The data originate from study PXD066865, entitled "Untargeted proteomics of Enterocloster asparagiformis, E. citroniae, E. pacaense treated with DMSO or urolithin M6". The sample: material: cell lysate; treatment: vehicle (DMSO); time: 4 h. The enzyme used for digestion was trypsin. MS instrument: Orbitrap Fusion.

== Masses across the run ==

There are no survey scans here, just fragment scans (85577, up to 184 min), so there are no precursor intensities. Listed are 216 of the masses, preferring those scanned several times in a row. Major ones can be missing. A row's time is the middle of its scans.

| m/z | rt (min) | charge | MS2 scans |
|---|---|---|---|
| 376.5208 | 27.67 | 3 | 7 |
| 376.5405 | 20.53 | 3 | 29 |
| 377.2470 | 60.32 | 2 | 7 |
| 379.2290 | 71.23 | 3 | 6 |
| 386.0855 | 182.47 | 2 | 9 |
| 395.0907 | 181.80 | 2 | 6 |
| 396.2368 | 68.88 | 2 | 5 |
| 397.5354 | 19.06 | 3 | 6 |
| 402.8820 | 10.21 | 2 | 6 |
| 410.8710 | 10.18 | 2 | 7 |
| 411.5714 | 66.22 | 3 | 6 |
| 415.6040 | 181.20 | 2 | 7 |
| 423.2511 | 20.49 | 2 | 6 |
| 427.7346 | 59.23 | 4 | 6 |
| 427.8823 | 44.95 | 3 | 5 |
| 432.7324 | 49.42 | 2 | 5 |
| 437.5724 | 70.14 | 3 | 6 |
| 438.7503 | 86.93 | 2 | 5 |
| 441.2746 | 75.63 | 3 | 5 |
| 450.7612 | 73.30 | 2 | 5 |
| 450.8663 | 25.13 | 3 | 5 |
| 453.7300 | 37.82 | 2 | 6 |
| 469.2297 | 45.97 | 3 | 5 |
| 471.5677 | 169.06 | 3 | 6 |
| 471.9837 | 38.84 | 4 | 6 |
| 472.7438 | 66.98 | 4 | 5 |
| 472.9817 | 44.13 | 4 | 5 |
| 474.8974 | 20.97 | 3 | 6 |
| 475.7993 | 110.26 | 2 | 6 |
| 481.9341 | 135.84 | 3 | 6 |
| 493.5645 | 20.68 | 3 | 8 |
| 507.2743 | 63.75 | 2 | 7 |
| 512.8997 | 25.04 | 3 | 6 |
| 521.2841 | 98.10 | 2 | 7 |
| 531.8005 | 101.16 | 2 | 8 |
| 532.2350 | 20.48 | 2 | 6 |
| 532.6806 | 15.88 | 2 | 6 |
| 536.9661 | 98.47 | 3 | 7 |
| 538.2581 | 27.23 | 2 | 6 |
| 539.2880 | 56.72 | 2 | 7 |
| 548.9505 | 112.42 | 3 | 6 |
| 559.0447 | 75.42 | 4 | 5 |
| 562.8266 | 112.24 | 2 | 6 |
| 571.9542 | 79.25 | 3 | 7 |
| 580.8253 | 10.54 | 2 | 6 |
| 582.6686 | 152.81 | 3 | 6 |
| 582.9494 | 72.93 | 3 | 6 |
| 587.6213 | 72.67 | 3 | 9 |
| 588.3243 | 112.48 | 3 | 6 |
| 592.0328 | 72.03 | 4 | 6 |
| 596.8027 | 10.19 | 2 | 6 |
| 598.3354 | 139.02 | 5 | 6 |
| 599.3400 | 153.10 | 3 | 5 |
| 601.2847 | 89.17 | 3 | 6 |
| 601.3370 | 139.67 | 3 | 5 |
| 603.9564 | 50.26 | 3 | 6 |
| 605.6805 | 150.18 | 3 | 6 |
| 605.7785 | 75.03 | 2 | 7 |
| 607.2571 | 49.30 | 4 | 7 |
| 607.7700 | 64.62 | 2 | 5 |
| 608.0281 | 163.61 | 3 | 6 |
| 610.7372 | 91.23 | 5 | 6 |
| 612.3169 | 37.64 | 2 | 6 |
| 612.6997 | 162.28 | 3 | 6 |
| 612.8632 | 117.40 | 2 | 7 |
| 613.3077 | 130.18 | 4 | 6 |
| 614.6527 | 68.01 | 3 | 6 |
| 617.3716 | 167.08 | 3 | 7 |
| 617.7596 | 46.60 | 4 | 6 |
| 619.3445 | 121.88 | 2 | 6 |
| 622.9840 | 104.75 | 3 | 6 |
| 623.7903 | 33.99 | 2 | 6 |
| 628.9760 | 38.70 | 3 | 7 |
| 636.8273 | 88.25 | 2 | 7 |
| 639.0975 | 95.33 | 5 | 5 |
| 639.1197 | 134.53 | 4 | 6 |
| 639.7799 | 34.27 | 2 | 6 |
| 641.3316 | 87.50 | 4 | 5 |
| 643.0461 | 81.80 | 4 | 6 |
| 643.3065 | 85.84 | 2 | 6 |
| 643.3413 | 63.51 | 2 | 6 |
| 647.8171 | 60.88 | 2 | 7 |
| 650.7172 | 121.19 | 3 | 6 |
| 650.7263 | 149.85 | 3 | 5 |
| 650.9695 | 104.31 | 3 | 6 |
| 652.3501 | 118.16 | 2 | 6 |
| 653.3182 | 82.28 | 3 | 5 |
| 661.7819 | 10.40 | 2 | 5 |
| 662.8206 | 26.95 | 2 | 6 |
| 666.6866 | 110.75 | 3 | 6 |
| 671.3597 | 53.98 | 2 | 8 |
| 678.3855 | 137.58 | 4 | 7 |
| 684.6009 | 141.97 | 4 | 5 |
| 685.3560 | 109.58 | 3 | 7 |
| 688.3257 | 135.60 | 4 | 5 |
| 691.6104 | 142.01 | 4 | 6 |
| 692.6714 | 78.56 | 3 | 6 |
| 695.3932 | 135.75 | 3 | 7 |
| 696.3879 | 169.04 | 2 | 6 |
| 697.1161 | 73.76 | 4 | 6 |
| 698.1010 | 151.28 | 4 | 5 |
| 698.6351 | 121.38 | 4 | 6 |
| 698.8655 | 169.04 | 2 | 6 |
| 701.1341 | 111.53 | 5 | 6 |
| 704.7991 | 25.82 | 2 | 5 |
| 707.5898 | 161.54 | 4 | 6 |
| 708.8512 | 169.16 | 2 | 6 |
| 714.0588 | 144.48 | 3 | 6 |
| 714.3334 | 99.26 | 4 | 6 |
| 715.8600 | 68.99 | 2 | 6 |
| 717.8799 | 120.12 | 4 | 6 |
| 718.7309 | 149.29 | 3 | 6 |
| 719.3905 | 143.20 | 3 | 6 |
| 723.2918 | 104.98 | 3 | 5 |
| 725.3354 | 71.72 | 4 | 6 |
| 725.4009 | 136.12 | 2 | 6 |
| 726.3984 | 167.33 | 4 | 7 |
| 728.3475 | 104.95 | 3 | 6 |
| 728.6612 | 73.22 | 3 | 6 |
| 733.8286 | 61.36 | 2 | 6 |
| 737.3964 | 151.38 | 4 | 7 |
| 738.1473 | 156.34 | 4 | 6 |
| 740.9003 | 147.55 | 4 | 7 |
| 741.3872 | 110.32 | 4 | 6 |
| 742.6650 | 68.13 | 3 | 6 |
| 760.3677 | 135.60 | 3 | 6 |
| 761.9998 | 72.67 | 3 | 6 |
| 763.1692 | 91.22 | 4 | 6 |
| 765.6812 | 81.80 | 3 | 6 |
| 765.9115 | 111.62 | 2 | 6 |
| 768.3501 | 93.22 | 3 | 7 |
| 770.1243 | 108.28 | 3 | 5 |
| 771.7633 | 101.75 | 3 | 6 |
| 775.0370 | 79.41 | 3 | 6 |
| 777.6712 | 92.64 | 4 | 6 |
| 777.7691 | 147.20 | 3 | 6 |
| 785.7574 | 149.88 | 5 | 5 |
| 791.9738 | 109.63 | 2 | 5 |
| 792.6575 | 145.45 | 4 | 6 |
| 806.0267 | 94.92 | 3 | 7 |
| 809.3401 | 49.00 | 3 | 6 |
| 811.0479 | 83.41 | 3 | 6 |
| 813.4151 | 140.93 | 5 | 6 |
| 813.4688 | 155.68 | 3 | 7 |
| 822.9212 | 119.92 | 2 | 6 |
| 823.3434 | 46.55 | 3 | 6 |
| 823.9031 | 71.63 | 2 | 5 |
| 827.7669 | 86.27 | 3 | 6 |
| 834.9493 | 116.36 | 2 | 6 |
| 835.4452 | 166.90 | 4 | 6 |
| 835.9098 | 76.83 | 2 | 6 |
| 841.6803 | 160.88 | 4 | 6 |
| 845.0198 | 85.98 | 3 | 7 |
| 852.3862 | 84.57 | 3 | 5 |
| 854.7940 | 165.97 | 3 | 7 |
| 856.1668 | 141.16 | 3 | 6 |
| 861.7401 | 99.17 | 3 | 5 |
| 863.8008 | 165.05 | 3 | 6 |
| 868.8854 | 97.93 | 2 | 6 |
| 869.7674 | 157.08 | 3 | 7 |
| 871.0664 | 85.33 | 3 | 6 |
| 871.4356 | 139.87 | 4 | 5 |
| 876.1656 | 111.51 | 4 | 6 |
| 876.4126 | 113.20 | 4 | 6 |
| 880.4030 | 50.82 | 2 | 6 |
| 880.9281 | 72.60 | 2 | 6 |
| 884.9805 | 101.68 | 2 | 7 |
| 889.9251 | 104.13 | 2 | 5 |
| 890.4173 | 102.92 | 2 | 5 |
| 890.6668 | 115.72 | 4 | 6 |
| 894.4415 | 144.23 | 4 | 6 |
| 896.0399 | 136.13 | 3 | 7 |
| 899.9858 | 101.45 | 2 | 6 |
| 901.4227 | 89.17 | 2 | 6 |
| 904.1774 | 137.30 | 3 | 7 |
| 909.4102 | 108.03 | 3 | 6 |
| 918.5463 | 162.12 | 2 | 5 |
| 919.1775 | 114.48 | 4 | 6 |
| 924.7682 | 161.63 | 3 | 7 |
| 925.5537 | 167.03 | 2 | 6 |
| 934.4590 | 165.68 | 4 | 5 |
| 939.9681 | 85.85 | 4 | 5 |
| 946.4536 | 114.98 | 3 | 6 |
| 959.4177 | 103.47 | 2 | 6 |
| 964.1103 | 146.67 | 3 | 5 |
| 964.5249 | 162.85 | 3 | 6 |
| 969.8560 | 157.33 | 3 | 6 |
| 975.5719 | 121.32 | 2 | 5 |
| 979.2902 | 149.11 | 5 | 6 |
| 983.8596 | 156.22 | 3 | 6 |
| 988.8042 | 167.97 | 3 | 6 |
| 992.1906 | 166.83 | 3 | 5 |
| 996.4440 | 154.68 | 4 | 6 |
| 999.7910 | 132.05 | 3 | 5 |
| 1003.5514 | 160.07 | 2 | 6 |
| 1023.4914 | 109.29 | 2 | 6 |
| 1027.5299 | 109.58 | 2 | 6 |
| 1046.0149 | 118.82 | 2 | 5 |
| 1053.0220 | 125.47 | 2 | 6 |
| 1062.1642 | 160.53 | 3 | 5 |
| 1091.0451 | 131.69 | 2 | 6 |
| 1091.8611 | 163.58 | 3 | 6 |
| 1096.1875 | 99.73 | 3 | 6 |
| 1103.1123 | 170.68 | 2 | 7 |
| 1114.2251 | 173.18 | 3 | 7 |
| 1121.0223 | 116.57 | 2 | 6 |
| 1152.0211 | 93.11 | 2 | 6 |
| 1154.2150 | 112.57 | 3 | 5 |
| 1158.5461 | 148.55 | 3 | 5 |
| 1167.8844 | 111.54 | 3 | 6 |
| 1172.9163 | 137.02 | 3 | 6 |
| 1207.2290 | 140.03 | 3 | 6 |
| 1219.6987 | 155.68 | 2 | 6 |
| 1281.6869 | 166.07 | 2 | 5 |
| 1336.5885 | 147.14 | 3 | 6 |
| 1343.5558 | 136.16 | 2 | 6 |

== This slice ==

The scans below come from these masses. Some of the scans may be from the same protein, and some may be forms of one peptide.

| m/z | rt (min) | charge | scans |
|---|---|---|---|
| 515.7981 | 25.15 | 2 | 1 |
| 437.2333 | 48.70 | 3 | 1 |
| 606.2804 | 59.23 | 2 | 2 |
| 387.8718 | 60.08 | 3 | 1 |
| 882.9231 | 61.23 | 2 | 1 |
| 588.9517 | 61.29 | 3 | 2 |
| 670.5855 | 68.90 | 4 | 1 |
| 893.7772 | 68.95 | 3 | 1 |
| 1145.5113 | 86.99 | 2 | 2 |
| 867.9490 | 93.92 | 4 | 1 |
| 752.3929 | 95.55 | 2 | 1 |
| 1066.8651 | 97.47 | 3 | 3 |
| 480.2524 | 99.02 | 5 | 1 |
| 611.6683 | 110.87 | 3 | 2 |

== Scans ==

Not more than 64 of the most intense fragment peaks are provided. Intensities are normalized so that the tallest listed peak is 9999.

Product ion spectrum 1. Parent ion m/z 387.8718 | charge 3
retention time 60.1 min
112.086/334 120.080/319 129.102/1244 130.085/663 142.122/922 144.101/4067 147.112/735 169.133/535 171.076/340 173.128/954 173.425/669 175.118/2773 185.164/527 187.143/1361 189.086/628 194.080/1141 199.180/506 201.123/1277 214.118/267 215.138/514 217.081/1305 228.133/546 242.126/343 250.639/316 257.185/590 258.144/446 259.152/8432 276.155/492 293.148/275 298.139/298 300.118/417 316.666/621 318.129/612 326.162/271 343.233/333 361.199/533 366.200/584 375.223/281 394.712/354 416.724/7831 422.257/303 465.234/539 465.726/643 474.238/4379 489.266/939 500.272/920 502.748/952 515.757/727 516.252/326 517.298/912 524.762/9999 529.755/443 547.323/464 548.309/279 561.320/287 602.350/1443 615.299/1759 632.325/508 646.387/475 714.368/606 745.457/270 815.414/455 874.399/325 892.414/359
Interpretation: ITDTVDWRR [99%]
Source protein: Tetratricopeptide repeat protein (CLOSTASPAR_01073, C0CVS0, [Clostridium] asparagiforme)
Ions assigned:
112.086/334(immonium R-NH3) 120.080/319(?) 129.102/1244(?) 130.085/663(?) 142.122/922(?) 144.101/4067(?) 147.112/735(?) 169.133/535(?) 171.076/340(?) 173.128/954(internal TV-CO) 173.425/669(?) 175.118/2773(y1) 185.164/527(?) 187.143/1361(a2) 189.086/628(internal TD-CO) 194.080/1141(?) 199.180/506(?) 201.123/1277(internal TV) 214.118/267(?) 215.138/514(b2) 217.081/1305(internal TD) 228.133/546(?) 242.126/343(?) 250.639/316(y3-NH3++) 257.185/590(?) 258.144/446(?) 259.152/8432(y3++) 276.155/492(?) 293.148/275(?) 298.139/298(?) 300.118/417(internal TDT-H2O) 316.666/621(y4++) 318.129/612(internal TDT) 326.162/271(?) 343.233/333(?) 361.199/533(?) 366.200/584(y5++) 375.223/281(?) 394.712/354(?) 416.724/7831(y6++) 422.257/303(?) 465.234/539(y7-H2O++) 465.726/643(y7-NH3++) 474.238/4379(y7++) 489.266/939(?) 500.272/920(y3-NH3) 502.748/952(?) 515.757/727(y8-H2O++) 516.252/326(y8-NH3++) 517.298/912(y3) 524.762/9999(y8++) 529.755/443(?) 547.323/464(?) 548.309/279(?) 561.320/287(?) 602.350/1443(?) 615.299/1759(y4-NH3) 632.325/508(y4) 646.387/475(?) 714.368/606(y5-NH3) 745.457/270(?) 815.414/455(y6-NH3) 874.399/325(?) 892.414/359(?)

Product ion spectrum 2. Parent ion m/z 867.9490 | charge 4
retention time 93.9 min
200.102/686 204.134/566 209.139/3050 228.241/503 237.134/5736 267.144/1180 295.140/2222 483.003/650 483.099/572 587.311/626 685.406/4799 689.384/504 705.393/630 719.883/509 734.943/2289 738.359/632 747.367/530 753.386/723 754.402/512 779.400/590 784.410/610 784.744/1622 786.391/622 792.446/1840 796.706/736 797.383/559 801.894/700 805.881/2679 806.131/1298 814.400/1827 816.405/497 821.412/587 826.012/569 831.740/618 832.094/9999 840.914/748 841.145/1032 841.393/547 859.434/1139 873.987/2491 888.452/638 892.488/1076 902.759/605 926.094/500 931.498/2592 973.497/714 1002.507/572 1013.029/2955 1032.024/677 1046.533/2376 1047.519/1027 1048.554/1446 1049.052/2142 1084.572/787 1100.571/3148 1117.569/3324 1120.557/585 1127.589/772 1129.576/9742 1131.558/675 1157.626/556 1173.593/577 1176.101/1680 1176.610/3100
Interpretation: LRAVEQGYEAPSAAYDYDVPPAGRPVPVPVQR selected as M+1 [90%]
Source protein: Tetratricopeptide repeat protein (CLOSTASPAR_01073, C0CVS0, [Clostridium] asparagiforme)
Ions assigned:
200.102/686(?) 204.134/566(?) 209.139/3050(?) 228.241/503(?) 237.134/5736(?) 267.144/1180(?) 295.140/2222(?) 483.003/650(?) 483.099/572(?) 587.311/626(?) 685.406/4799(y13++) 689.384/504(?) 705.393/630(?) 719.883/509(?) 734.943/2289(y14++) 738.359/632(?) 747.367/530(?) 753.386/723(?) 754.402/512(?) 779.400/590(?) 784.410/610(y22+++) 784.744/1622(y22+++ isotope) 786.391/622(?) 792.446/1840(y15++) 796.706/736(?) 797.383/559(?) 801.894/700(?) 805.881/2679(?) 806.131/1298(?) 814.400/1827(?) 816.405/497(?) 821.412/587(?) 826.012/569(?) 831.740/618(?) 832.094/9999(?) 840.914/748(?) 841.145/1032(?) 841.393/547(?) 859.434/1139(?) 873.987/2491(y16++) 888.452/638(?) 892.488/1076(?) 902.759/605(?) 926.094/500(?) 931.498/2592(y17++) 973.497/714(?) 1002.507/572(?) 1013.029/2955(y18++) 1032.024/677(?) 1046.533/2376(b9) 1047.519/1027(?) 1048.554/1446(y19++) 1049.052/2142(y19++ isotope) 1084.572/787(?) 1100.571/3148(?) 1117.569/3324(b10) 1120.557/585(?) 1127.589/772(y21++) 1129.576/9742(?) 1131.558/675(?) 1157.626/556(?) 1173.593/577(?) 1176.101/1680(y22++) 1176.610/3100(y22++ isotope)

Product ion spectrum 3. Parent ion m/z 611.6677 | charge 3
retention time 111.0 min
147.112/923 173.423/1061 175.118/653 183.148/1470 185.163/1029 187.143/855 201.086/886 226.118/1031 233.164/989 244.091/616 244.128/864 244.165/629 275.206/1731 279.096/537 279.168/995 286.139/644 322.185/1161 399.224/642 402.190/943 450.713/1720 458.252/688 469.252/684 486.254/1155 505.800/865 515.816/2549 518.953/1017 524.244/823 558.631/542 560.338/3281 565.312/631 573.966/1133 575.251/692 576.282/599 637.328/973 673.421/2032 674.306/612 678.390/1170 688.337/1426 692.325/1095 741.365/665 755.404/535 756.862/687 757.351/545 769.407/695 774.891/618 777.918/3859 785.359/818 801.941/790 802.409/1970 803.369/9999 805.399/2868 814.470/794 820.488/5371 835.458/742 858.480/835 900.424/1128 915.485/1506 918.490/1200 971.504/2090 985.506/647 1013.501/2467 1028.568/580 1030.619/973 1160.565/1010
Interpretation: YDKDGLLILKEEHFI [90%]
Source protein: Tetratricopeptide repeat protein (CLOSTASPAR_01073, C0CVS0, [Clostridium] asparagiforme)
Ions assigned:
147.112/923(?) 173.423/1061(?) 175.118/653(?) 183.148/1470(?) 185.163/1029(?) 187.143/855(?) 201.086/886(?) 226.118/1031(?) 233.164/989(?) 244.091/616(?) 244.128/864(?) 244.165/629(?) 275.206/1731(?) 279.096/537(b2) 279.168/995(y2) 286.139/644(internal DGL) 322.185/1161(?) 399.224/642(internal DGLL) 402.190/943(?) 450.713/1720(?) 458.252/688(y7++) 469.252/684(?) 486.254/1155(?) 505.800/865(?) 515.816/2549(?) 518.953/1017(?) 524.244/823(internal KEEH) 558.631/542(?) 560.338/3281(?) 565.312/631(?) 573.966/1133(?) 575.251/692(?) 576.282/599(?) 637.328/973(?) 673.421/2032(?) 674.306/612(y5) 678.390/1170(?) 688.337/1426(?) 692.325/1095(b6) 741.365/665(?) 755.404/535(?) 756.862/687(?) 757.351/545(?) 769.407/695(b13-NH3++) 774.891/618(?) 777.918/3859(b13++) 785.359/818(?) 801.941/790(?) 802.409/1970(y6) 803.369/9999(?) 805.399/2868(b7) 814.470/794(?) 820.488/5371(?) 835.458/742(y14++) 858.480/835(?) 900.424/1128(?) 915.485/1506(y7) 918.490/1200(b8) 971.504/2090(?) 985.506/647(?) 1013.501/2467(?) 1028.568/580(y8) 1030.619/973(?) 1160.565/1010(?)

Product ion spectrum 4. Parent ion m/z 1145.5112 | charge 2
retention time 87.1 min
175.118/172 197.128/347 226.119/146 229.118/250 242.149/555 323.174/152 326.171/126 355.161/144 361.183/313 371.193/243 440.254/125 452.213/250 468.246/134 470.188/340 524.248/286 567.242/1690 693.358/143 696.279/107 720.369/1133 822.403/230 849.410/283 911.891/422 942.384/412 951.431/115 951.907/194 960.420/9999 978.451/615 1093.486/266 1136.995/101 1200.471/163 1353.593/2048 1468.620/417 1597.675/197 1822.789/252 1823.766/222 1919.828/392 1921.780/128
Interpretation: AAVEPPQEDPYDEEPVYGER [99%]
Source protein: Tetratricopeptide repeat protein (CLOSTASPAR_01073, C0CVS0, [Clostridium] asparagiforme)
Ions assigned:
175.118/172(y1) 197.128/347(internal PV) 226.119/146(internal PQ) 229.118/250(internal VE) 242.149/555(b3) 323.174/152(internal PPQ) 326.171/126(internal VEP) 355.161/144(internal PQE) 361.183/313(y3) 371.193/243(b4) 440.254/125(a5) 452.213/250(internal EPPQ) 468.246/134(b5) 470.188/340(internal PQED) 524.248/286(y4) 567.242/1690(internal PPQED) 693.358/143(b7) 696.279/107(?) 720.369/1133(y6) 822.403/230(b8) 849.410/283(y7) 911.891/422(y15++) 942.384/412(?) 951.431/115(?) 951.907/194(y16-NH3++) 960.420/9999(y16++) 978.451/615(y8) 1093.486/266(y9) 1136.995/101(parent-NH3++) 1200.471/163(?) 1353.593/2048(y11) 1468.620/417(y12) 1597.675/197(y13) 1822.789/252(y15) 1823.766/222(?) 1919.828/392(y16) 1921.780/128(?)

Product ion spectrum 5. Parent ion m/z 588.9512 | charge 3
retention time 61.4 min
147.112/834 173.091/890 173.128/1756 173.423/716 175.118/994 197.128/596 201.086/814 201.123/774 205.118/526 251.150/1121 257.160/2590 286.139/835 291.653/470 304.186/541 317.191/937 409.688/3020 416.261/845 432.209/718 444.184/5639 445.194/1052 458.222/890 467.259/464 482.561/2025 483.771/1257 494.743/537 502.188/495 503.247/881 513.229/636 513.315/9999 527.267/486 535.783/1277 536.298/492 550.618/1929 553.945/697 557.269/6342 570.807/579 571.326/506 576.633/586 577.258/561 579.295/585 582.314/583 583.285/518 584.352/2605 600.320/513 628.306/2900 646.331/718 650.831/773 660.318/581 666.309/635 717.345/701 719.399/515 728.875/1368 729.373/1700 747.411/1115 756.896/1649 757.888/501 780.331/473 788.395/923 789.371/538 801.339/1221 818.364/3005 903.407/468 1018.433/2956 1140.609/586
Interpretation: SLKTDDGADDYAPVAAR [99%]
Source protein: Tetratricopeptide repeat protein (CLOSTASPAR_01073, C0CVS0, [Clostridium] asparagiforme)
Ions assigned:
147.112/834(?) 173.091/890(?) 173.128/1756(a2) 173.423/716(?) 175.118/994(y1) 197.128/596(?) 201.086/814(?) 201.123/774(b2) 205.118/526(?) 251.150/1121(?) 257.160/2590(y5++) 286.139/835(?) 291.653/470(?) 304.186/541(?) 317.191/937(y3) 409.688/3020(?) 416.261/845(y4) 432.209/718(?) 444.184/5639(?) 445.194/1052(?) 458.222/890(?) 467.259/464(?) 482.561/2025(?) 483.771/1257(?) 494.743/537(?) 502.188/495(?) 503.247/881(?) 513.229/636(?) 513.315/9999(y5) 527.267/486(?) 535.783/1277(?) 536.298/492(?) 550.618/1929(?) 553.945/697(?) 557.269/6342(?) 570.807/579(?) 571.326/506(?) 576.633/586(?) 577.258/561(?) 579.295/585(?) 582.314/583(?) 583.285/518(parent-NH3+++) 584.352/2605(y6) 600.320/513(?) 628.306/2900(?) 646.331/718(?) 650.831/773(?) 660.318/581(b6) 666.309/635(?) 717.345/701(b7) 719.399/515(?) 728.875/1368(?) 729.373/1700(?) 747.411/1115(y7) 756.896/1649(?) 757.888/501(?) 780.331/473(?) 788.395/923(?) 789.371/538(?) 801.339/1221(?) 818.364/3005(?) 903.407/468(b9) 1018.433/2956(b10) 1140.609/586(?)

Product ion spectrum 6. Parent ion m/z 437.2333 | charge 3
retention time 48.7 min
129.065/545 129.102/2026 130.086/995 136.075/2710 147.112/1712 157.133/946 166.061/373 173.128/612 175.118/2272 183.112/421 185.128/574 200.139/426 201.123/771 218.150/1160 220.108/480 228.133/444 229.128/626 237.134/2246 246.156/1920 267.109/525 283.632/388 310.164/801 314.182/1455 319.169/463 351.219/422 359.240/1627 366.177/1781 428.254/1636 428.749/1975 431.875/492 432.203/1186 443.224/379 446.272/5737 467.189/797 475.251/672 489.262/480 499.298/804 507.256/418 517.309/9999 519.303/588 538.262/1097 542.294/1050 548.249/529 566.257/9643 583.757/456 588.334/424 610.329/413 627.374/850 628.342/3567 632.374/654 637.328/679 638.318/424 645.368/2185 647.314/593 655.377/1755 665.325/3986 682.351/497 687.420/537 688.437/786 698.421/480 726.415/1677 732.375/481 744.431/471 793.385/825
Interpretation: VHEAEVQASLAR [99%]
Source protein: Tetratricopeptide repeat protein (CLOSTASPAR_01073, C0CVS0, [Clostridium] asparagiforme)
Ions assigned:
129.065/545(?) 129.102/2026(?) 130.086/995(?) 136.075/2710(?) 147.112/1712(?) 157.133/946(internal LA-CO) 166.061/373(?) 173.128/612(internal SL-CO) 175.118/2272(y1) 183.112/421(internal SL-H2O) 185.128/574(internal LA) 200.139/426(internal VQ-CO) 201.123/771(internal SL) 218.150/1160(?) 220.108/480(?) 228.133/444(internal VQ) 229.128/626(y2-NH3) 237.134/2246(b2) 246.156/1920(y2) 267.109/525(internal HE) 283.632/388(b5++) 310.164/801(?) 314.182/1455(y6-H2O++) 319.169/463(?) 351.219/422(?) 359.240/1627(y3) 366.177/1781(b3) 428.254/1636(?) 428.749/1975(?) 431.875/492(?) 432.203/1186(?) 443.224/379(?) 446.272/5737(y4) 467.189/797(internal HEAE) 475.251/672(?) 489.262/480(?) 499.298/804(y5-H2O) 507.256/418(?) 517.309/9999(y5) 519.303/588(?) 538.262/1097(a5) 542.294/1050(?) 548.249/529(b5-H2O) 566.257/9643(b5) 583.757/456(?) 588.334/424(?) 610.329/413(?) 627.374/850(?) 628.342/3567(y6-NH3) 632.374/654(?) 637.328/679(a6) 638.318/424(?) 645.368/2185(y6) 647.314/593(b6-H2O) 655.377/1755(?) 665.325/3986(b6) 682.351/497(?) 687.420/537(?) 688.437/786(?) 698.421/480(?) 726.415/1677(?) 732.375/481(?) 744.431/471(y7) 793.385/825(b7)

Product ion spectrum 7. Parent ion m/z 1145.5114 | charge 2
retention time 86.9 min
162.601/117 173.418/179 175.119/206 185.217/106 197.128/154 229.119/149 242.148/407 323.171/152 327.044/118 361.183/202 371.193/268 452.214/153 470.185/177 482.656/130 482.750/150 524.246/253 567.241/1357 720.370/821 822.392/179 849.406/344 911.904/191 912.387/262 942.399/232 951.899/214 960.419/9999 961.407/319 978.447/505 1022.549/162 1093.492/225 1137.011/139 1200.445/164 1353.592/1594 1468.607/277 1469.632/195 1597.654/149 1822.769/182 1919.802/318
Same precursor as scan 4 and at about the same time. Recurring here: that scan's y9, y11, y12, y13, y15, y15++, y16 and y16++.
Interpretation: AAVEPPQEDPYDEEPVYGER [99%]
Source protein: Tetratricopeptide repeat protein (CLOSTASPAR_01073, C0CVS0, [Clostridium] asparagiforme)
Ions assigned:
162.601/117(?) 173.418/179(?) 175.119/206(y1) 185.217/106(?) 197.128/154(internal PV) 229.119/149(internal VE) 242.148/407(b3) 323.171/152(internal PPQ) 327.044/118(?) 361.183/202(y3) 371.193/268(b4) 452.214/153(internal EPPQ) 470.185/177(internal PQED) 482.656/130(?) 482.750/150(?) 524.246/253(y4) 567.241/1357(internal PPQED) 720.370/821(y6) 822.392/179(b8) 849.406/344(y7) 911.904/191(y15++) 912.387/262(?) 942.399/232(?) 951.899/214(y16-NH3++) 960.419/9999(y16++) 961.407/319(?) 978.447/505(y8) 1022.549/162(?) 1093.492/225(y9) 1137.011/139(parent-NH3++) 1200.445/164(?) 1353.592/1594(y11) 1468.607/277(y12) 1469.632/195(?) 1597.654/149(y13) 1822.769/182(y15) 1919.802/318(y16)

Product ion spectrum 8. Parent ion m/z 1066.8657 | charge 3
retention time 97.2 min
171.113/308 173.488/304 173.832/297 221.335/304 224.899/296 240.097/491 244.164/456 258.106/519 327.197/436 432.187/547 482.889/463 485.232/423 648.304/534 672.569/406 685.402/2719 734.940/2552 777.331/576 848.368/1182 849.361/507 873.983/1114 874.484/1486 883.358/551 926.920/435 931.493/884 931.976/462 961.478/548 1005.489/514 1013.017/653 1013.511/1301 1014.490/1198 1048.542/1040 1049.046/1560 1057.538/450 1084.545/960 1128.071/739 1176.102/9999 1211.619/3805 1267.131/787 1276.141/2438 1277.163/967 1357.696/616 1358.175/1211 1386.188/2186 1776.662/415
Interpretation: AVEQGYEAPSAAYDYDVPPAGRPVPVPVQR [90%]
Source protein: Tetratricopeptide repeat protein (CLOSTASPAR_01073, C0CVS0, [Clostridium] asparagiforme)
Ions assigned:
171.113/308(b2) 173.488/304(?) 173.832/297(?) 221.335/304(?) 224.899/296(?) 240.097/491(internal EQ-H2O) 244.164/456(?) 258.106/519(internal EQ) 327.197/436(?) 432.187/547(?) 482.889/463(?) 485.232/423(b5) 648.304/534(b6) 672.569/406(?) 685.402/2719(y13++) 734.940/2552(y14++) 777.331/576(b7) 848.368/1182(b8) 849.361/507(?) 873.983/1114(y16++) 874.484/1486(y16++ isotope) 883.358/551(?) 926.920/435(?) 931.493/884(y17++) 931.976/462(?) 961.478/548(?) 1005.489/514(?) 1013.017/653(y18++) 1013.511/1301(y18++ isotope) 1014.490/1198(?) 1048.542/1040(y19++) 1049.046/1560(y19++ isotope) 1057.538/450(?) 1084.545/960(?) 1128.071/739(?) 1176.102/9999(y22++) 1211.619/3805(y23++) 1267.131/787(y24-H2O++) 1276.141/2438(y24++) 1277.163/967(?) 1357.696/616(y25++) 1358.175/1211(?) 1386.188/2186(y26++) 1776.662/415(?)

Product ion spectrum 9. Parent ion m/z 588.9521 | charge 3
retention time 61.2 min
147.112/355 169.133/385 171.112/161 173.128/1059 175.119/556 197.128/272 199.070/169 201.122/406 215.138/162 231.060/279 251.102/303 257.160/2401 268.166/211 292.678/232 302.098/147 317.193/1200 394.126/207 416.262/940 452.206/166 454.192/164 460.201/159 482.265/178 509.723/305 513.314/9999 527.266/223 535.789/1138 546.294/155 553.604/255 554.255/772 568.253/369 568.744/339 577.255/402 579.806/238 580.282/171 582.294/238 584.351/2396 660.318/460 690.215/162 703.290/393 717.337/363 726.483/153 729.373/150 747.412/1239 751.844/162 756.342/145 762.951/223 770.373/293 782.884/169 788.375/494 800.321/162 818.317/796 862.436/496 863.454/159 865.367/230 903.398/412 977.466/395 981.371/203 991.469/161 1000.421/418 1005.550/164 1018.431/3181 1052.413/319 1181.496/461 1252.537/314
Same precursor as scan 5 and at about the same time. Shared peaks include scan 5's b10, y1, y3, y4, y5, y5++, y6 and y7.
Interpretation: SLKTDDGADDYAPVAAR [99%]
Source protein: Tetratricopeptide repeat protein (CLOSTASPAR_01073, C0CVS0, [Clostridium] asparagiforme)
Ions assigned:
147.112/355(?) 169.133/385(internal PV-CO) 171.112/161(internal VA) 173.128/1059(a2) 175.119/556(y1) 197.128/272(internal PV) 199.070/169(?) 201.122/406(b2) 215.138/162(?) 231.060/279(internal DD) 251.102/303(?) 257.160/2401(y5++) 268.166/211(internal APV) 292.678/232(y6++) 302.098/147(internal ADD) 317.193/1200(y3) 394.126/207(internal DDY) 416.262/940(y4) 452.206/166(b9++) 454.192/164(?) 460.201/159(internal KTDD) 482.265/178(?) 509.723/305(b10++) 513.314/9999(y5) 527.266/223(?) 535.789/1138(?) 546.294/155(?) 553.604/255(?) 554.255/772(?) 568.253/369(?) 568.744/339(?) 577.255/402(?) 579.806/238(?) 580.282/171(?) 582.294/238(?) 584.351/2396(y6) 660.318/460(b6) 690.215/162(?) 703.290/393(?) 717.337/363(b7) 726.483/153(?) 729.373/150(?) 747.412/1239(y7) 751.844/162(b15-NH3++) 756.342/145(?) 762.951/223(?) 770.373/293(b8-H2O) 782.884/169(?) 788.375/494(b8) 800.321/162(?) 818.317/796(?) 862.436/496(y8) 863.454/159(?) 865.367/230(?) 903.398/412(b9) 977.466/395(y9) 981.371/203(?) 991.469/161(?) 1000.421/418(b10-H2O) 1005.550/164(?) 1018.431/3181(b10) 1052.413/319(?) 1181.496/461(b11) 1252.537/314(b12)

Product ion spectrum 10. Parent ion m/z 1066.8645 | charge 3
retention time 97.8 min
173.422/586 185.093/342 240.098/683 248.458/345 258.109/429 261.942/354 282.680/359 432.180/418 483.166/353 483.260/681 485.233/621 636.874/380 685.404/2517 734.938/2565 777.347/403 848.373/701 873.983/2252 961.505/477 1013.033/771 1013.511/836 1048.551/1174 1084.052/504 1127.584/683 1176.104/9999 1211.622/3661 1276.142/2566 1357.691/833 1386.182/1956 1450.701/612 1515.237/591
Same precursor as scan 8. The peaks in common include that scan's y16++, y18++, y19++, y22++, y23++, y24++, y25++ and y26++.
Interpretation: AVEQGYEAPSAAYDYDVPPAGRPVPVPVQR [90%]
Source protein: Tetratricopeptide repeat protein (CLOSTASPAR_01073, C0CVS0, [Clostridium] asparagiforme)
Ions assigned:
173.422/586(?) 185.093/342(internal PS) 240.098/683(internal EQ-H2O) 248.458/345(?) 258.109/429(internal EQ) 261.942/354(?) 282.680/359(?) 432.180/418(?) 483.166/353(?) 483.260/681(?) 485.233/621(b5) 636.874/380(y12++) 685.404/2517(y13++) 734.938/2565(y14++) 777.347/403(b7) 848.373/701(b8) 873.983/2252(y16++) 961.505/477(?) 1013.033/771(y18++) 1013.511/836(?) 1048.551/1174(y19++) 1084.052/504(y20++) 1127.584/683(y21++) 1176.104/9999(y22++) 1211.622/3661(y23++) 1276.142/2566(y24++) 1357.691/833(y25++) 1386.182/1956(y26++) 1450.701/612(?) 1515.237/591(?)

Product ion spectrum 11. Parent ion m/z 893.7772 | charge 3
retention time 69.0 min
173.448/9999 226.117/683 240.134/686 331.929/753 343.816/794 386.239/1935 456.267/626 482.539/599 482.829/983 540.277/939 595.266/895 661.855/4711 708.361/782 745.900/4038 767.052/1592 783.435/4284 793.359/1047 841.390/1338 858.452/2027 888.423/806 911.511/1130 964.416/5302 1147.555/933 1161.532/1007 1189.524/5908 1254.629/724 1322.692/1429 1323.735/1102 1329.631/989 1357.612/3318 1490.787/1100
Interpretation: RFEC[+58.0055]IGEAPGAPAPNAEKPAASAPAAK [60%] / other [40%]
Source protein: Tetratricopeptide repeat protein (CLOSTASPAR_01073, C0CVS0, [Clostridium] asparagiforme), if the peptide is right
Ions assigned:
173.448/9999(?) 226.117/683(internal APG) 240.134/686(internal APA) 331.929/753(?) 343.816/794(?) 386.239/1935(y4) 456.267/626(y10++) 482.539/599(?) 482.829/983(?) 540.277/939(internal PNAEK) 595.266/895(b11++) 661.855/4711(y14++) 708.361/782(?) 745.900/4038(y16++) 767.052/1592(?) 783.435/4284(y9) 793.359/1047(?) 841.390/1338(?) 858.452/2027(y19++) 888.423/806(?) 911.511/1130(?) 964.416/5302(b8) 1147.555/933(b23++) 1161.532/1007(a11) 1189.524/5908(b11) 1254.629/724(?) 1322.692/1429(y14) 1323.735/1102(?) 1329.631/989(?) 1357.612/3318(b13) 1490.787/1100(y16)

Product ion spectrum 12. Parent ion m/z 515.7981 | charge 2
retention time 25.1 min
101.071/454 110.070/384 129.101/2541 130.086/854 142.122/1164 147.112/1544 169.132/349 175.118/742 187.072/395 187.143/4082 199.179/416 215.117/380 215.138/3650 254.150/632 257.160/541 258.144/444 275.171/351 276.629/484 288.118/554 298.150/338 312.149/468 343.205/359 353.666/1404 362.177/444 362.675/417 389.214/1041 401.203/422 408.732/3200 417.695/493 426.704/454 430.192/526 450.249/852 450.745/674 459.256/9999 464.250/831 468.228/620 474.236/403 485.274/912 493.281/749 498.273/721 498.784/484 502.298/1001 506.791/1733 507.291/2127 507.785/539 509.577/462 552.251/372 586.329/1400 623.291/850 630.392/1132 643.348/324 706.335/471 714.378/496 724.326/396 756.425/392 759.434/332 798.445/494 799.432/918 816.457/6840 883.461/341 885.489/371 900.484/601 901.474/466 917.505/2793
Interpretation: ITGEKLNQK [99%]
Source protein: Tetratricopeptide repeat protein (CLOSTASPAR_01073, C0CVS0, [Clostridium] asparagiforme)
Ions assigned:
101.071/454(immonium Q) 110.070/384(?) 129.101/2541(y1-H2O) 130.086/854(y1-NH3) 142.122/1164(?) 147.112/1544(y1) 169.132/349(?) 175.118/742(?) 187.072/395(internal GE) 187.143/4082(a2) 199.179/416(?) 215.117/380(?) 215.138/3650(b2) 254.150/632(b3-H2O) 257.160/541(y2-H2O) 258.144/444(y2-NH3) 275.171/351(y2) 276.629/484(?) 288.118/554(internal TGE) 298.150/338(?) 312.149/468(?) 343.205/359(?) 353.666/1404(?) 362.177/444(?) 362.675/417(?) 389.214/1041(y3) 401.203/422(b4) 408.732/3200(y7++) 417.695/493(?) 426.704/454(?) 430.192/526(?) 450.249/852(y8-H2O++) 450.745/674(y8-NH3++) 459.256/9999(y8++) 464.250/831(?) 468.228/620(?) 474.236/403(?) 485.274/912(y4-NH3) 493.281/749(?) 498.273/721(?) 498.784/484(?) 502.298/1001(y4) 506.791/1733(parent-H2O++) 507.291/2127(parent-H2O++ isotope) 507.785/539(?) 509.577/462(?) 552.251/372(?) 586.329/1400(?) 623.291/850(?) 630.392/1132(y5) 643.348/324(?) 706.335/471(?) 714.378/496(?) 724.326/396(?) 756.425/392(b7) 759.434/332(y6) 798.445/494(y7-H2O) 799.432/918(y7-NH3) 816.457/6840(y7) 883.461/341(?) 885.489/371(?) 900.484/601(y8-NH3) 901.474/466(?) 917.505/2793(y8)

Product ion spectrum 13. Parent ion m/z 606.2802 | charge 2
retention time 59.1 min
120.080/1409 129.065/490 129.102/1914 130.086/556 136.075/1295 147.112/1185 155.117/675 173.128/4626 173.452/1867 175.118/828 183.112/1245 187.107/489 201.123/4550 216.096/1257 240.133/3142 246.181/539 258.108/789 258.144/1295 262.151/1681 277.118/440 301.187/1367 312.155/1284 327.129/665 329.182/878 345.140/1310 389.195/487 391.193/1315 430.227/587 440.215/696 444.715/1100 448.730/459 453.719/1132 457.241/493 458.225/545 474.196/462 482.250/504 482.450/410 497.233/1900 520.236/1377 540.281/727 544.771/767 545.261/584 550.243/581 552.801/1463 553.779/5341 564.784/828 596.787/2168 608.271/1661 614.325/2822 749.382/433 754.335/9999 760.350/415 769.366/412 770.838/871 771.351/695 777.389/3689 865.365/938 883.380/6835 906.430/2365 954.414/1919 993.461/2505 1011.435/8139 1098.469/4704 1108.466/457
Interpretation: LSGAEFSEESR [99%]
Source protein: Tetratricopeptide repeat protein (CLOSTASPAR_01073, C0CVS0, [Clostridium] asparagiforme)
Ions assigned:
120.080/1409(immonium F) 129.065/490(internal GA) 129.102/1914(?) 130.086/556(?) 136.075/1295(?) 147.112/1185(?) 155.117/675(?) 173.128/4626(a2) 173.452/1867(?) 175.118/828(y1) 183.112/1245(b2-H2O) 187.107/489(?) 201.123/4550(b2) 216.096/1257(internal SGA) 240.133/3142(b3-H2O) 246.181/539(?) 258.108/789(internal GAE) 258.144/1295(b3) 262.151/1681(y2) 277.118/440(internal EF) 301.187/1367(a4) 312.155/1284(?) 327.129/665(?) 329.182/878(b4) 345.140/1310(internal SGAE) 389.195/487(?) 391.193/1315(y3) 430.227/587(a5) 440.215/696(b5-H2O) 444.715/1100(?) 448.730/459(?) 453.719/1132(?) 457.241/493(?) 458.225/545(b5) 474.196/462(?) 482.250/504(?) 482.450/410(?) 497.233/1900(?) 520.236/1377(y4) 540.281/727(?) 544.771/767(?) 545.261/584(?) 550.243/581(?) 552.801/1463(?) 553.779/5341(?) 564.784/828(?) 596.787/2168(?) 608.271/1661(?) 614.325/2822(?) 749.382/433(?) 754.335/9999(y6) 760.350/415(?) 769.366/412(?) 770.838/871(?) 771.351/695(?) 777.389/3689(?) 865.365/938(y7-H2O) 883.380/6835(y7) 906.430/2365(?) 954.414/1919(y8) 993.461/2505(?) 1011.435/8139(y9) 1098.469/4704(y10) 1108.466/457(?)

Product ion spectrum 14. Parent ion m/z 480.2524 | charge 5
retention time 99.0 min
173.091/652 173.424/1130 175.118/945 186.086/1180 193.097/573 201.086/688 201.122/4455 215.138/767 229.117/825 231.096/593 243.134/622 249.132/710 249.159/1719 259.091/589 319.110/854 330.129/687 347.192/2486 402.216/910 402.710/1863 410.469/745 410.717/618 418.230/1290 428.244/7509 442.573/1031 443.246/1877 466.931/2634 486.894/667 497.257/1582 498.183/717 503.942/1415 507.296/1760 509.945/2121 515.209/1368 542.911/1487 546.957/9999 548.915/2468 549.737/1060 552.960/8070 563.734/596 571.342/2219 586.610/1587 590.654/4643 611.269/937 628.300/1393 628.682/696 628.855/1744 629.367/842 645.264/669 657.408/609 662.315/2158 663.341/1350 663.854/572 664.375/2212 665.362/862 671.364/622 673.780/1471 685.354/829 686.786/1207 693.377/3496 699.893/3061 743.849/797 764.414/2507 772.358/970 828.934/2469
Interpretation: ANAEELIEEAADKAERPSLGKR [99%]
Source protein: Tetratricopeptide repeat protein (CLOSTASPAR_01073, C0CVS0, [Clostridium] asparagiforme)
Ions assigned:
173.091/652(?) 173.424/1130(?) 175.118/945(y1) 186.086/1180(b2) 193.097/573(?) 201.086/688(?) 201.122/4455(?) 215.138/767(?) 229.117/825(?) 231.096/593(?) 243.134/622(?) 249.132/710(?) 249.159/1719(?) 259.091/589(?) 319.110/854(?) 330.129/687(internal AEE) 347.192/2486(?) 402.216/910(?) 402.710/1863(?) 410.469/745(?) 410.717/618(?) 418.230/1290(?) 428.244/7509(?) 442.573/1031(?) 443.246/1877(?) 466.931/2634(y13+++) 486.894/667(?) 497.257/1582(?) 498.183/717(b5-NH3) 503.942/1415(?) 507.296/1760(y9++) 509.945/2121(y14+++) 515.209/1368(b5) 542.911/1487(?) 546.957/9999(?) 548.915/2468(?) 549.737/1060(?) 552.960/8070(y15+++) 563.734/596(?) 571.342/2219(y10++) 586.610/1587(?) 590.654/4643(y16+++) 611.269/937(b6-NH3) 628.300/1393(?) 628.682/696(?) 628.855/1744(y11++) 629.367/842(?) 645.264/669(?) 657.408/609(y6) 662.315/2158(?) 663.341/1350(?) 663.854/572(?) 664.375/2212(y12++) 665.362/862(?) 671.364/622(y18+++) 673.780/1471(?) 685.354/829(?) 686.786/1207(?) 693.377/3496(?) 699.893/3061(y13++) 743.849/797(?) 764.414/2507(y14++) 772.358/970(?) 828.934/2469(y15++)

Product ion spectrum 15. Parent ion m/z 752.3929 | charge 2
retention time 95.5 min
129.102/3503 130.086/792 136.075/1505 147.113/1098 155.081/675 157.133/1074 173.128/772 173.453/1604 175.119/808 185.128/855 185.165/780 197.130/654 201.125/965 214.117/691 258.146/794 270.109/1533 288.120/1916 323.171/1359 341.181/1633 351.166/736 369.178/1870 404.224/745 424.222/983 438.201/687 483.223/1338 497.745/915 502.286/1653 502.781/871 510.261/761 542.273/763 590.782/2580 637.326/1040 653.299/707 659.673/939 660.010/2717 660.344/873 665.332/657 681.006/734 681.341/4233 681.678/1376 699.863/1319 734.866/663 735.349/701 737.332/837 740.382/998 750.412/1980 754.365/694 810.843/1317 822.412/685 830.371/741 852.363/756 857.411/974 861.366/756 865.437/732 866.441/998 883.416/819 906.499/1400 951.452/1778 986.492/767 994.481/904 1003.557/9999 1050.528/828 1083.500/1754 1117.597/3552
Interpretation: EGTVNPGVLNFASAK [99%]
Source protein: Uncharacterized protein (TIGR02452 family) (ABID13_001376, A0ABV2FUS8, Enterocloster citroniae)
Ions assigned:
129.102/3503(y1-H2O) 130.086/792(y1-NH3) 136.075/1505(?) 147.113/1098(y1) 155.081/675(?) 157.133/1074(?) 173.128/772(?) 173.453/1604(?) 175.119/808(?) 185.128/855(?) 185.165/780(?) 197.130/654(?) 201.125/965(y2-NH3) 214.117/691(?) 258.146/794(internal GTV) 270.109/1533(b3-H2O) 288.120/1916(b3) 323.171/1359(?) 341.181/1633(?) 351.166/736(?) 369.178/1870(b4-H2O) 404.224/745(?) 424.222/983(?) 438.201/687(?) 483.223/1338(b5-H2O) 497.745/915(?) 502.286/1653(y10++) 502.781/871(?) 510.261/761(?) 542.273/763(?) 590.782/2580(?) 637.326/1040(y6) 653.299/707(?) 659.673/939(?) 660.010/2717(?) 660.344/873(?) 665.332/657(?) 681.006/734(?) 681.341/4233(?) 681.678/1376(?) 699.863/1319(?) 734.866/663(?) 735.349/701(?) 737.332/837(b8-NH3) 740.382/998(?) 750.412/1980(y7) 754.365/694(b8) 810.843/1317(?) 822.412/685(?) 830.371/741(?) 852.363/756(?) 857.411/974(?) 861.366/756(?) 865.437/732(?) 866.441/998(?) 883.416/819(?) 906.499/1400(y9) 951.452/1778(?) 986.492/767(?) 994.481/904(?) 1003.557/9999(y10) 1050.528/828(?) 1083.500/1754(?) 1117.597/3552(y11)

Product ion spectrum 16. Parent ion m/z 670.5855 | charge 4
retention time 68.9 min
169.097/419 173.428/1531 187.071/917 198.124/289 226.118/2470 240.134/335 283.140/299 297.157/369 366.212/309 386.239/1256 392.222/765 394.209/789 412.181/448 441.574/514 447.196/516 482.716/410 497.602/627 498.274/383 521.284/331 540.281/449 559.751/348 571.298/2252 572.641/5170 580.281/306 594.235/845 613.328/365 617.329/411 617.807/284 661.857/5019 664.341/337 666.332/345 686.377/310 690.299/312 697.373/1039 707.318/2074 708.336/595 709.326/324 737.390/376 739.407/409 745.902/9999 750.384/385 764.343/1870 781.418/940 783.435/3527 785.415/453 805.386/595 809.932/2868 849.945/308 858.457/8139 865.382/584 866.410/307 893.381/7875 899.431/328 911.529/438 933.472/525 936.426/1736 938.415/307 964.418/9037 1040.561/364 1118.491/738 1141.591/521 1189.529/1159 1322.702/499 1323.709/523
Interpretation: RFEC[+58.0055]IGEAPGAPAPNAEKPAASAPAAK [90%]
Source protein: Tetratricopeptide repeat protein (CLOSTASPAR_01073, C0CVS0, [Clostridium] asparagiforme)
Ions assigned:
169.097/419(internal AP) 173.428/1531(?) 187.071/917(internal GE) 198.124/289(?) 226.118/2470(internal APG) 240.134/335(internal APA) 283.140/299(internal APN) 297.157/369(internal APGA) 366.212/309(?) 386.239/1256(y4) 392.222/765(y9++) 394.209/789(internal PGAPA) 412.181/448(internal PNAE) 441.574/514(y14+++) 447.196/516(b7++) 482.716/410(b8++) 497.602/627(y16+++) 498.274/383(?) 521.284/331(y17+++) 540.281/449(internal PNAEK) 559.751/348(b10++) 571.298/2252(?) 572.641/5170(y19+++) 580.281/306(?) 594.235/845(b4) 613.328/365(y13++) 617.329/411(?) 617.807/284(?) 661.857/5019(y14++) 664.341/337(?) 666.332/345(parent-NH3++++) 686.377/310(y8) 690.299/312(b5-NH3) 697.373/1039(y15++) 707.318/2074(b5) 708.336/595(?) 709.326/324(?) 737.390/376(y16-NH3++) 739.407/409(?) 745.902/9999(y16++) 750.384/385(?) 764.343/1870(b6) 781.418/940(y17++) 783.435/3527(y9) 785.415/453(?) 805.386/595(?) 809.932/2868(y18++) 849.945/308(y19-NH3++) 858.457/8139(y19++) 865.382/584(a7) 866.410/307(?) 893.381/7875(b7) 899.431/328(?) 911.529/438(y10) 933.472/525(?) 936.426/1736(a8) 938.415/307(?) 964.418/9037(b8) 1040.561/364(y11) 1118.491/738(b10) 1141.591/521(?) 1189.529/1159(b11) 1322.702/499(y14) 1323.709/523(y14 isotope)

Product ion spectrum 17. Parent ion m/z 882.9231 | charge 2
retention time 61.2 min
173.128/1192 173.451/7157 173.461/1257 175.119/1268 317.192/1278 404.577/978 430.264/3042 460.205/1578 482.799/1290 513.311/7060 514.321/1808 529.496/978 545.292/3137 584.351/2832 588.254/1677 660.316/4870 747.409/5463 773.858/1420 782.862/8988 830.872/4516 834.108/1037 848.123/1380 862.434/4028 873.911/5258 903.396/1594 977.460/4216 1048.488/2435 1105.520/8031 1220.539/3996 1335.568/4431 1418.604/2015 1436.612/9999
Same neutral mass as scan 5, in a different charge state and at about the same time. Shared peaks include scan 5's b6, b9, y1, y3, y5, y6 and y7.
Interpretation: SLKTDDGADDYAPVAAR [99%]
Source protein: Tetratricopeptide repeat protein (CLOSTASPAR_01073, C0CVS0, [Clostridium] asparagiforme)
Ions assigned:
173.128/1192(a2) 173.451/7157(?) 173.461/1257(?) 175.119/1268(y1) 317.192/1278(y3) 404.577/978(?) 430.264/3042(b4) 460.205/1578(?) 482.799/1290(?) 513.311/7060(y5) 514.321/1808(?) 529.496/978(?) 545.292/3137(b5) 584.351/2832(y6) 588.254/1677(?) 660.316/4870(b6) 747.409/5463(y7) 773.858/1420(y15-H2O++) 782.862/8988(y15++) 830.872/4516(?) 834.108/1037(?) 848.123/1380(?) 862.434/4028(y8) 873.911/5258(parent-H2O++) 903.396/1594(b9) 977.460/4216(y9) 1048.488/2435(y10) 1105.520/8031(y11) 1220.539/3996(y12) 1335.568/4431(y13) 1418.604/2015(y14-H2O) 1436.612/9999(y14)

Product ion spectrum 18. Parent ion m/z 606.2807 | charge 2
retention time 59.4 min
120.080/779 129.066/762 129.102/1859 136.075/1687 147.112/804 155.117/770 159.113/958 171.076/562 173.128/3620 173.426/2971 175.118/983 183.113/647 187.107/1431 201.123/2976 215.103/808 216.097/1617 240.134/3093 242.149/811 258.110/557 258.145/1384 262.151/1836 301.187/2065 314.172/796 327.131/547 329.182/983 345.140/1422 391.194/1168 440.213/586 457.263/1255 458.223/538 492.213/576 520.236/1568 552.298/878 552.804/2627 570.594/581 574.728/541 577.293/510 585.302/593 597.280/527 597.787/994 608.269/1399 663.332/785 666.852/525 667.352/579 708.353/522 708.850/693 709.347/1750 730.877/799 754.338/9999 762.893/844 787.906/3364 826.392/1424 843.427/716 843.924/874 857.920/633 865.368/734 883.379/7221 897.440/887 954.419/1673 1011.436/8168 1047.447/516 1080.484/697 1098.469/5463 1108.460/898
Same precursor as scan 13 and at about the same time. Shared peaks include scan 13's y2, y3, y4, y6, y7, y8, y9 and y10.
Interpretation: LSGAEFSEESR [99%]
Source protein: Tetratricopeptide repeat protein (CLOSTASPAR_01073, C0CVS0, [Clostridium] asparagiforme)
Ions assigned:
120.080/779(immonium F) 129.066/762(internal GA) 129.102/1859(?) 136.075/1687(?) 147.112/804(?) 155.117/770(?) 159.113/958(?) 171.076/562(?) 173.128/3620(a2) 173.426/2971(?) 175.118/983(y1) 183.113/647(b2-H2O) 187.107/1431(?) 201.123/2976(b2) 215.103/808(?) 216.097/1617(internal SGA) 240.134/3093(b3-H2O) 242.149/811(?) 258.110/557(internal GAE) 258.145/1384(b3) 262.151/1836(y2) 301.187/2065(a4) 314.172/796(?) 327.131/547(?) 329.182/983(b4) 345.140/1422(internal SGAE) 391.194/1168(y3) 440.213/586(b5-H2O) 457.263/1255(?) 458.223/538(b5) 492.213/576(?) 520.236/1568(y4) 552.298/878(?) 552.804/2627(?) 570.594/581(?) 574.728/541(?) 577.293/510(?) 585.302/593(?) 597.280/527(parent-H2O++) 597.787/994(?) 608.269/1399(?) 663.332/785(?) 666.852/525(?) 667.352/579(?) 708.353/522(?) 708.850/693(?) 709.347/1750(?) 730.877/799(?) 754.338/9999(y6) 762.893/844(?) 787.906/3364(?) 826.392/1424(?) 843.427/716(?) 843.924/874(?) 857.920/633(?) 865.368/734(y7-H2O) 883.379/7221(y7) 897.440/887(?) 954.419/1673(y8) 1011.436/8168(y9) 1047.447/516(?) 1080.484/697(?) 1098.469/5463(y10) 1108.460/898(?)

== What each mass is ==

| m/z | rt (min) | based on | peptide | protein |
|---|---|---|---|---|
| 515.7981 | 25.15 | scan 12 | ITGEKLNQK | Tetratricopeptide repeat protein (C0CVS0) |
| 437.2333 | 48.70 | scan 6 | VHEAEVQASLAR | Tetratricopeptide repeat protein (C0CVS0) |
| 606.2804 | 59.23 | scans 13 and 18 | LSGAEFSEESR | Tetratricopeptide repeat protein (C0CVS0) |
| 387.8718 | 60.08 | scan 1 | ITDTVDWRR | Tetratricopeptide repeat protein (C0CVS0) |
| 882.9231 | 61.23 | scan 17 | SLKTDDGADDYAPVAAR | Tetratricopeptide repeat protein (C0CVS0) |
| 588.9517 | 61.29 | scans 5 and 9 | SLKTDDGADDYAPVAAR | Tetratricopeptide repeat protein (C0CVS0) |
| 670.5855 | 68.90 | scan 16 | RFEC[+58.0055]IGEAPGAPAPNAEKPAASAPAAK | Tetratricopeptide repeat protein (C0CVS0) |
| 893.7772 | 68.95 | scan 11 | RFEC[+58.0055]IGEAPGAPAPNAEKPAASAPAAK (uncertain) | Tetratricopeptide repeat protein (C0CVS0), if the peptide is right |
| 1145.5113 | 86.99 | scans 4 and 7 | AAVEPPQEDPYDEEPVYGER | Tetratricopeptide repeat protein (C0CVS0) |
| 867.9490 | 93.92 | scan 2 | LRAVEQGYEAPSAAYDYDVPPAGRPVPVPVQR selected as M+1 | Tetratricopeptide repeat protein (C0CVS0) |
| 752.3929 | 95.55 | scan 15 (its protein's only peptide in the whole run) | EGTVNPGVLNFASAK | Uncharacterized protein (TIGR02452 family) (A0ABV2FUS8) (rests on one peptide) |
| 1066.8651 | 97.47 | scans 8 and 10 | AVEQGYEAPSAAYDYDVPPAGRPVPVPVQR | Tetratricopeptide repeat protein (C0CVS0) |
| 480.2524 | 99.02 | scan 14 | ANAEELIEEAADKAERPSLGKR | Tetratricopeptide repeat protein (C0CVS0) |
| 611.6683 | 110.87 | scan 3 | YDKDGLLILKEEHFI | Tetratricopeptide repeat protein (C0CVS0) |

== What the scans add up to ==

- Scans 1, 2, 3, 4, 5, 6, 7, 8, 9, 10, 12, 13, 14, 16, 17 and 18: 11 peptides of Tetratricopeptide repeat protein (CLOSTASPAR_01073, C0CVS0, [Clostridium] asparagiforme). These scans cover residues 39-47, 220-271, 490-501, 506-516, 528-544, 583-591, 656-682, 856-877 and 886-900 of its 900 residues. Scan 11 may belong here too.